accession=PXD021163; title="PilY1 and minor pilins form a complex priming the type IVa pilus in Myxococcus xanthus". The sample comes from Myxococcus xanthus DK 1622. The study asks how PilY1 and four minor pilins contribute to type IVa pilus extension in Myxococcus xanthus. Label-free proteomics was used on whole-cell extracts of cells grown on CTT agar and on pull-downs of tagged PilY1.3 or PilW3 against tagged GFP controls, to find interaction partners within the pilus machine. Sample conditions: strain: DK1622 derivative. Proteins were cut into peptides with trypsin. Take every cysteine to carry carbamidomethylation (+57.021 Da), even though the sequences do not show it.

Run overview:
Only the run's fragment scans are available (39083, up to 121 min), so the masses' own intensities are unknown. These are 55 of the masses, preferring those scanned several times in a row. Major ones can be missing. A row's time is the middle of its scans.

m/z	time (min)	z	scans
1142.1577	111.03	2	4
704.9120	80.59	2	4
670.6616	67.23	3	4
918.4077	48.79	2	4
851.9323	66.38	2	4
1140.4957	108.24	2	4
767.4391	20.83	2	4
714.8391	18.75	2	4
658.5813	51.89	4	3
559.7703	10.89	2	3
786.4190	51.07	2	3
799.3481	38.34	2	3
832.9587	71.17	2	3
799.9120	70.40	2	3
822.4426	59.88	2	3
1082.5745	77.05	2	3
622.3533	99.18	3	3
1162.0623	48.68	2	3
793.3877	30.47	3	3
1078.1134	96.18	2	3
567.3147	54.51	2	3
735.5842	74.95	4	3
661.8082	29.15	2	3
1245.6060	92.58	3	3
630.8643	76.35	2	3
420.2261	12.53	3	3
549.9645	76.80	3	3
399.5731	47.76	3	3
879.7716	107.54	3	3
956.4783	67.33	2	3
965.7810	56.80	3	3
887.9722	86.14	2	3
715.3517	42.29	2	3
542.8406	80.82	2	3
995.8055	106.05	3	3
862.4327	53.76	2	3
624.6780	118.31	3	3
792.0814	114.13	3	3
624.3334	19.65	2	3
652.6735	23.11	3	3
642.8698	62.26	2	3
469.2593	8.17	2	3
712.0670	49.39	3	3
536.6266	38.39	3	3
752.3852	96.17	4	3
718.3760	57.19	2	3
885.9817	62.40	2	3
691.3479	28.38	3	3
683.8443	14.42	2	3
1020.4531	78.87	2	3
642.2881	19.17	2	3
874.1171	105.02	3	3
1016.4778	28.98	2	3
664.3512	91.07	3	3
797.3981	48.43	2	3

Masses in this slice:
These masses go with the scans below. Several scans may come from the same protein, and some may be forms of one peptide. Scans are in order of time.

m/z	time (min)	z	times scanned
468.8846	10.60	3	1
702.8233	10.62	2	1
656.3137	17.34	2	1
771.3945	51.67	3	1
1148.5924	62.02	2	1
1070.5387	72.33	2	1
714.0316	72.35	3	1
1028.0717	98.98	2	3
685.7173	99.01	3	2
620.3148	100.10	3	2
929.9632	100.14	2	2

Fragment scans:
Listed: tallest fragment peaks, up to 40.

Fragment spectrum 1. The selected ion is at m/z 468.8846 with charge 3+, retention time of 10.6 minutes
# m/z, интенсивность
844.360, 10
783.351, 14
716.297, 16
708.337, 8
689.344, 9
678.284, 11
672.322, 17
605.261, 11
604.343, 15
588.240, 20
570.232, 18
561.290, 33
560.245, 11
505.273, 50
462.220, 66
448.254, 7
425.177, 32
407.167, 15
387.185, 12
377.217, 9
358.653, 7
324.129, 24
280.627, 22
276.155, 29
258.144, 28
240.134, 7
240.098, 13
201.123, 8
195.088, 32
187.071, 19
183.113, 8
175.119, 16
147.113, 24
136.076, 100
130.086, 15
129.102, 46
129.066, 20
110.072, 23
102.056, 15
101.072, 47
ID: GHETYQQVGEEK
Confidence in the match: 99%
From: UDP-N-acetylmuramoyl-L-alanyl-D-glutamate--2,6-diaminopimelate ligase (murE, Q1D0S5)
Fragment assignments:
101.072	immonium Q
102.056	immonium E
110.072	immonium H
129.102	y1-18
130.086	y1-17
136.076	immonium Y
147.113	y1
187.071	int. GE
195.088	b2
258.144	y2-18
276.155	y2
324.129	b3
358.653	b6^2
387.185	y3-18
407.167	b4-18
425.177	b4
462.220	y4
560.245	a5
561.290	y5
570.232	b5-18
588.240	b5
672.322	y6-17
689.344	y6
716.297	b6
844.360	b7
Apparently also in the isolation window: DKHQYEVGATTR (3+, m/z 468.90): y1 175.119, y3 377.217, y4 448.254, y5 505.273, y6 604.343

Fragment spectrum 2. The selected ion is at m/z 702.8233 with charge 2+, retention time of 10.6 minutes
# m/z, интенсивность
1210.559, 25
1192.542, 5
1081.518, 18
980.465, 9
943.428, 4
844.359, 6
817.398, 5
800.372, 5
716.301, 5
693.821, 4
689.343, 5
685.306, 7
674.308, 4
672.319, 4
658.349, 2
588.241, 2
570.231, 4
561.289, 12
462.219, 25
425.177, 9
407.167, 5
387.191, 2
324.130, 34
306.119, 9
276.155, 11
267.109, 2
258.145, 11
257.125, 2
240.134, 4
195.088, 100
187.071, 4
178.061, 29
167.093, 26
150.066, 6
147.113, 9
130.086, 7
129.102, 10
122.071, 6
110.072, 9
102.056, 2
The same neutral mass as scan 1, in a different charge state and at about the same time. The peaks in common include scan 1's b5, b6, b7, y1, y2, y4, y5 and y6.
ID: GHETYQQVGEEK
Confidence in the match: 99%
From: UDP-N-acetylmuramoyl-L-alanyl-D-glutamate--2,6-diaminopimelate ligase (murE, Q1D0S5)
Fragment assignments:
102.056	immonium E
110.072	immonium H
129.102	y1-18
130.086	y1-17
147.113	y1
167.093	a2
187.071	int. GE
195.088	b2
257.125	int. QQ
258.145	y2-18
267.109	int. HE
276.155	y2
306.119	b3-18
324.130	b3
387.191	y3-18
407.167	b4-18
425.177	b4
462.219	y4
561.289	y5
570.231	b5-18
588.241	b5
672.319	y6-17
674.308	y11^2
689.343	y6
693.821	parent-18^2
716.301	b6
800.372	y7-17
817.398	y7
844.359	b7
943.428	b8
980.465	y8
1081.518	y9
1192.542	y10-18
1210.559	y10

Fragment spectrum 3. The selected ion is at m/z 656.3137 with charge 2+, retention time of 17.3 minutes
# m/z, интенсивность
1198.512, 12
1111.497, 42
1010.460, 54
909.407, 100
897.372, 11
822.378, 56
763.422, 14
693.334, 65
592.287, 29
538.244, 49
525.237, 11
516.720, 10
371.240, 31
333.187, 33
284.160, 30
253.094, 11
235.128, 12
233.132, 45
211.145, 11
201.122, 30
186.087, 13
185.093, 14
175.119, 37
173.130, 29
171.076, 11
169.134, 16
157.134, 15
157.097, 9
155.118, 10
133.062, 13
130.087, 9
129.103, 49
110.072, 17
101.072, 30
ID: LSTTSETCVGTR
Confidence in the match: 99%
From: ATP-dependent helicase (MXAN_6717, Q1CXN9)
Fragment assignments:
129.103	int. VG-28
157.097	int. VG
173.130	a2
175.119	y1
201.122	b2
284.160	b3-18
333.187	y3
592.287	y5
693.334	y6
822.378	y7
909.407	y8
1010.460	y9
1111.497	y10

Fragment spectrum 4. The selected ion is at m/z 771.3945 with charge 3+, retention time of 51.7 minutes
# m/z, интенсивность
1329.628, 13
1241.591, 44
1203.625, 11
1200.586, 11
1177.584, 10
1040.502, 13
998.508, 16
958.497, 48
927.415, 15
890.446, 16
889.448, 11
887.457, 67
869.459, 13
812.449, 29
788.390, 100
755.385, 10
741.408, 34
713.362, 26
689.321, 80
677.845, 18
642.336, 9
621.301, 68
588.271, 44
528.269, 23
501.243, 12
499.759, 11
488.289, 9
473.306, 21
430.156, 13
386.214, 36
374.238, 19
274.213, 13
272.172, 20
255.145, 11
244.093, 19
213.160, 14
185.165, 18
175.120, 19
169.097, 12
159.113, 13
ID: RPLM(+15.99)GAVAGEGADLAVVTSDNPR
Confidence in the match: 99%
From: UDP-N-acetylmuramoyl-L-alanyl-D-glutamate--2,6-diaminopimelate ligase (murE, Q1D0S5)
Fragment assignments:
175.120	y1
244.093	int. GEG
255.145	y2-17
272.172	y2
386.214	y3
499.759	b10^2
501.243	y4
528.269	b11^2
588.271	y5
621.301	b13^2
642.336	b6
677.845	b14^2
689.321	y6
713.362	b15^2
741.408	b7
788.390	y7
812.449	b8
869.459	b9
887.457	y8
958.497	y9
998.508	b10
1241.591	b13

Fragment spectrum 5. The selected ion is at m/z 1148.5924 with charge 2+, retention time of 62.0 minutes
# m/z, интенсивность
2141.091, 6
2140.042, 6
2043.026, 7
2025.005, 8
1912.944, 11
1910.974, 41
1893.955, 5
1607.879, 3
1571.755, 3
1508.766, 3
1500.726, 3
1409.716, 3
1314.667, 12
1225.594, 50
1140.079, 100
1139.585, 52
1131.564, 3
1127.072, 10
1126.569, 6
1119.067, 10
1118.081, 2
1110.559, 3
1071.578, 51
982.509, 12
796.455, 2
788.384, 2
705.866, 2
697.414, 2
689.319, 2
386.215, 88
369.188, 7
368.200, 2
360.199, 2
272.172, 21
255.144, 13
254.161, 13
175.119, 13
Compared with scan 4, this peptide measures about 15.99 Da lighter. The peaks in common include scan 4's y1, y2, y3, y6 and y7. Moved by the same mass: scan 4's b8 to 796.455, b10 to 982.509, b13 to 1225.594.
ID: RPLMGAVAGEGADLAVVTSDNPR
Confidence in the match: 99%
From: UDP-N-acetylmuramoyl-L-alanyl-D-glutamate--2,6-diaminopimelate ligase (murE, Q1D0S5)
Fragment assignments:
175.119	y1
254.161	b2
255.144	y2-17
272.172	y2
369.188	y3-17
386.215	y3
689.319	y6
788.384	y7
796.455	b8
982.509	b10
1071.578	y10
1110.559	b12
1139.585	parent-18^2
1140.079	parent-17^2
1225.594	b13
1314.667	y13
1409.716	b15
1500.726	y15
1508.766	b16
1571.755	y16
1607.879	b17
1893.955	b20-17
1910.974	b20
2025.005	b21
2043.026	y21
2140.042	y22

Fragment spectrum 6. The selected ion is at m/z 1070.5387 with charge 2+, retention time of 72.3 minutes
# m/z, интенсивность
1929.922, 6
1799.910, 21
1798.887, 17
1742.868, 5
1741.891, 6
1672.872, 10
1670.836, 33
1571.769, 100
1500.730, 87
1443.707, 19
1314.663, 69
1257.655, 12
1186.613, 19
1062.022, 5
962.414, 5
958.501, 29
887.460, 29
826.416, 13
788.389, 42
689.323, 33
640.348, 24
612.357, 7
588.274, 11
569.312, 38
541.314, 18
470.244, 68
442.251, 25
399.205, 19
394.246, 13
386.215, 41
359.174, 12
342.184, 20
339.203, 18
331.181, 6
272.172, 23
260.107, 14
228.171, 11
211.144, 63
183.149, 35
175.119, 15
Against scan 5, this peptide measures about 156.11 Da lighter. Shared peaks include that scan's y1, y2, y3, y6, y7, y13, y15 and y16. Moved by the same mass: that scan's b8 to 640.348 (b7 here), b10 to 826.416 (b9 here).
ID: PLMGAVAGEGADLAVVTSDNPR
Confidence in the match: 99%
From: UDP-N-acetylmuramoyl-L-alanyl-D-glutamate--2,6-diaminopimelate ligase (murE, Q1D0S5)
Fragment assignments:
175.119	y1
183.149	a2
211.144	b2
260.107	int. MGA
272.172	y2
342.184	b3
359.174	int. MGAV
386.215	y3
399.205	b4
442.251	a5
470.244	b5
541.314	a6
569.312	b6
588.274	y5
612.357	a7
640.348	b7
689.323	y6
788.389	y7
826.416	b9
887.460	y8
958.501	y9
1062.022	parent-17^2
1186.613	y11
1257.655	y12
1314.663	y13
1443.707	y14
1500.730	y15
1571.769	y16
1670.836	y17
1798.887	y19
1929.922	y20

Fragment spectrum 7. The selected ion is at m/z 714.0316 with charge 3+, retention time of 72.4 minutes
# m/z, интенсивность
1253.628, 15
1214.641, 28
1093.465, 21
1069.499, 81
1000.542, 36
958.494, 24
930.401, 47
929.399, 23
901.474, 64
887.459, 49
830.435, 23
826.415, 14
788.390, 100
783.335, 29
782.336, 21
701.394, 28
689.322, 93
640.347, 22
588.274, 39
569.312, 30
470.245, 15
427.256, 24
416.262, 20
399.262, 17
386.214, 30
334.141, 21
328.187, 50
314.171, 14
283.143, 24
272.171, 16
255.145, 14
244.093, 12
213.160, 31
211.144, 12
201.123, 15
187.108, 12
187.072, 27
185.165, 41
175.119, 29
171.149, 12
The same neutral mass as scan 6, at another charge and at about the same time. Shared peaks include scan 6's y1, y2, y3, y5, y6, y7, y8 and y9.
ID: PLMGAVAGEGADLAVVTSDNPR
Confidence in the match: 99%
From: UDP-N-acetylmuramoyl-L-alanyl-D-glutamate--2,6-diaminopimelate ligase (murE, Q1D0S5)
Fragment assignments:
175.119	y1
187.072	int. GE
201.123	int. VT
211.144	b2
244.093	int. GEG
255.145	y2-17
272.171	y2
386.214	y3
470.245	b5
569.312	b6
588.274	y5
640.347	b7
689.322	y6
788.390	y7
826.415	b9
887.459	y8
958.494	y9
1069.499	b12
1253.628	b14

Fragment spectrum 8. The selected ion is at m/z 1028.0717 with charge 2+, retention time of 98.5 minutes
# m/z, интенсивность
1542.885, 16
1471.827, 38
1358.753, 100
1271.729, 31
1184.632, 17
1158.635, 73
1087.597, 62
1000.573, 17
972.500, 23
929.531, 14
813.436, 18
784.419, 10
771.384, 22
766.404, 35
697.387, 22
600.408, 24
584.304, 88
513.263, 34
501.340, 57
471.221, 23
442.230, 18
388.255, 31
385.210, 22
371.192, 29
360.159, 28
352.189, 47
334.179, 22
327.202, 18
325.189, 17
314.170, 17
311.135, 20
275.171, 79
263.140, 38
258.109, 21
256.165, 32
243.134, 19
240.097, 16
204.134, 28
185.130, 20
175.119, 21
ID: AAIEQAISLASADDVVLIAGK
Confidence in the match: 99%
From: UDP-N-acetylmuramoyl-L-alanyl-D-glutamate--2,6-diaminopimelate ligase (murE, Q1D0S5)
Fragment assignments:
185.130	int. AI
204.134	y2
240.097	int. EQ-18
243.134	int. IE
256.165	b3
258.109	int. EQ
275.171	y3
314.170	int. AIE
371.192	int. IEQ
385.210	b4
388.255	y4
442.230	int. AIEQ
501.340	y5
513.263	b5
584.304	b6
600.408	y6
697.387	b7
766.404	b8-18
784.419	b8
929.531	y9
1000.573	y10
1087.597	y11
1158.635	y12
1271.729	y13
1358.753	y14
1471.827	y15
1542.885	y16

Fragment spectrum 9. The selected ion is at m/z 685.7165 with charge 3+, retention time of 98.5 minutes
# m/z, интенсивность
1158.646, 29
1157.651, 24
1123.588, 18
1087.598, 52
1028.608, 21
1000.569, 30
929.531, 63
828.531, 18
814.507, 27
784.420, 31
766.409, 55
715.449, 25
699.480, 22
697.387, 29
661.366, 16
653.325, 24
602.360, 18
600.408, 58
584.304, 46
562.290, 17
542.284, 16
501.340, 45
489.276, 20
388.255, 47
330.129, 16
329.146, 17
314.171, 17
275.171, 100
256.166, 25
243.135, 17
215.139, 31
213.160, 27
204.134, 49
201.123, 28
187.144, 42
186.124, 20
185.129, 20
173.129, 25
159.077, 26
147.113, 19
Same neutral mass as scan 8, in a different charge state and at about the same time. The peaks in common include that scan's y3, y4, y5, y6, y9, y10, y11 and y12.
ID: AAIEQAISLASADDVVLIAGK
Confidence in the match: 99%
From: UDP-N-acetylmuramoyl-L-alanyl-D-glutamate--2,6-diaminopimelate ligase (murE, Q1D0S5)
Fragment assignments:
147.113	y1
159.077	int. AS
173.129	int. IS-28
185.129	int. AI
186.124	y2-18
201.123	int. IS
204.134	y2
213.160	int. VL
215.139	int. IE-28
243.135	int. IE
256.166	b3
275.171	y3
314.171	int. AIE
329.146	int. EQA
330.129	int. DDV
388.255	y4
501.340	y5
584.304	b6
600.408	y6
697.387	b7
699.480	y7
766.409	b8-18
784.420	b8
814.507	y8
929.531	y9
1000.569	y10
1087.598	y11
1158.646	y12

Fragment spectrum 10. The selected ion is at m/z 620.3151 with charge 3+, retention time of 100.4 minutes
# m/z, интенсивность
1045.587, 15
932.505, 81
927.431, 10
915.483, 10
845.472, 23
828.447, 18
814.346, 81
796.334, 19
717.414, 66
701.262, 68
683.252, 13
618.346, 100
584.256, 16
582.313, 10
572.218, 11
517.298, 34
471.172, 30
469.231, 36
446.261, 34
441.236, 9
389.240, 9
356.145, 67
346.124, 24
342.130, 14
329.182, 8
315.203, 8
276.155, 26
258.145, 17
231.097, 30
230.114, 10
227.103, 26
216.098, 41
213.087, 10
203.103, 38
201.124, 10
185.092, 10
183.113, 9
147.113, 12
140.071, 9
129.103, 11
ID: TEDPEEIISQVTAGIEK
Confidence in the match: 99%
From: UDP-N-acetylmuramoyl-L-alanyl-D-glutamate--2,6-diaminopimelate ligase (murE, Q1D0S5)
Fragment assignments:
129.103	y1-18
147.113	y1
183.113	int. IS-18
201.124	int. IS
203.103	a2
213.087	b2-18
216.098	int. SQ
227.103	int. PE
230.114	int. TAG
231.097	b2
258.145	y2-18
276.155	y2
329.182	int. ISQ
342.130	int. EDP
346.124	b3
356.145	int. PEE
389.240	y3
446.261	y4
469.231	int. PEEI
471.172	int. EDPE
517.298	y5
572.218	b5
582.313	int. PEEII
618.346	y6
683.252	b6-18
701.262	b6
717.414	y7
796.334	b7-18
814.346	b7
828.447	y8-17
845.472	y8
915.483	y9-17
927.431	b8
932.505	y9
1045.587	y10

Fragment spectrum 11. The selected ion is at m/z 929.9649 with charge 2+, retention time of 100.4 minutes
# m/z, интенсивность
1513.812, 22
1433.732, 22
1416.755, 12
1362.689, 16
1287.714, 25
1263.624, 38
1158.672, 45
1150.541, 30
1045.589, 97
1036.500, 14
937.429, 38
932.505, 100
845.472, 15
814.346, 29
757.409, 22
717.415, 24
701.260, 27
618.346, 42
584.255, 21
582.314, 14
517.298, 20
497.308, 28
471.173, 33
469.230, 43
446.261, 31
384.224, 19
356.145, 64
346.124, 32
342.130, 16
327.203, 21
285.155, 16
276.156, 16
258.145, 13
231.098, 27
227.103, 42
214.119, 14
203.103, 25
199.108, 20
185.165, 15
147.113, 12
The same neutral mass as scan 10, in a different charge state and at about the same time. The peaks in common include that scan's y2, y4, y5, y6, y7, y8, y9 and y10.
ID: TEDPEEIISQVTAGIEK
Confidence in the match: 99%
From: UDP-N-acetylmuramoyl-L-alanyl-D-glutamate--2,6-diaminopimelate ligase (murE, Q1D0S5)
Fragment assignments:
147.113	y1
199.108	int. PE-28
203.103	a2
227.103	int. PE
231.098	b2
258.145	y2-18
276.156	y2
342.130	int. EDP
346.124	b3
356.145	int. PEE
446.261	y4
469.230	int. PEEI
471.173	int. EDPE
517.298	y5
582.314	int. PEEII
618.346	y6
701.260	b6
717.415	y7
757.409	y14^2
814.346	b7
845.472	y8
932.505	y9
1045.589	y10
1158.672	y11
1287.714	y12
1416.755	y13
1513.812	y14
Apparently also in the isolation window: LVGGVAVINVGAATETEMK (2+, m/z 930.01): b4 327.203, b6 497.308, y9 937.429, y10 1036.500, y11 1150.541, y12 1263.624, y13 1362.689, y14 1433.732

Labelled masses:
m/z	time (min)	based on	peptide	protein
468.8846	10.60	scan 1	GHETYQQVGEEK	murE
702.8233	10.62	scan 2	GHETYQQVGEEK	murE
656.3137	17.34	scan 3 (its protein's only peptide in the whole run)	LSTTSETCVGTR	ATP-dependent helicase (Q1CXN9) (rests on one peptide)
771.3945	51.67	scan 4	RPLM(+15.99)GAVAGEGADLAVVTSDNPR	murE
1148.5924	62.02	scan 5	RPLMGAVAGEGADLAVVTSDNPR	murE
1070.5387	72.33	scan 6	PLMGAVAGEGADLAVVTSDNPR	murE
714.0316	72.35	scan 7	PLMGAVAGEGADLAVVTSDNPR	murE
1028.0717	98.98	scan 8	AAIEQAISLASADDVVLIAGK	murE
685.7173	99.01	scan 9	AAIEQAISLASADDVVLIAGK	murE
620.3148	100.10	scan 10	TEDPEEIISQVTAGIEK	murE
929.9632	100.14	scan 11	TEDPEEIISQVTAGIEK	murE

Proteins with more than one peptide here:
- Scans 1, 2, 4, 5, 6, 7, 8, 9, 10 and 11: 5 peptides of UDP-N-acetylmuramoyl-L-alanyl-D-glutamate--2,6-diaminopimelate ligase (murE, Q1D0S5). These scans cover residues 391-430 and 456-488 of its 507 residues.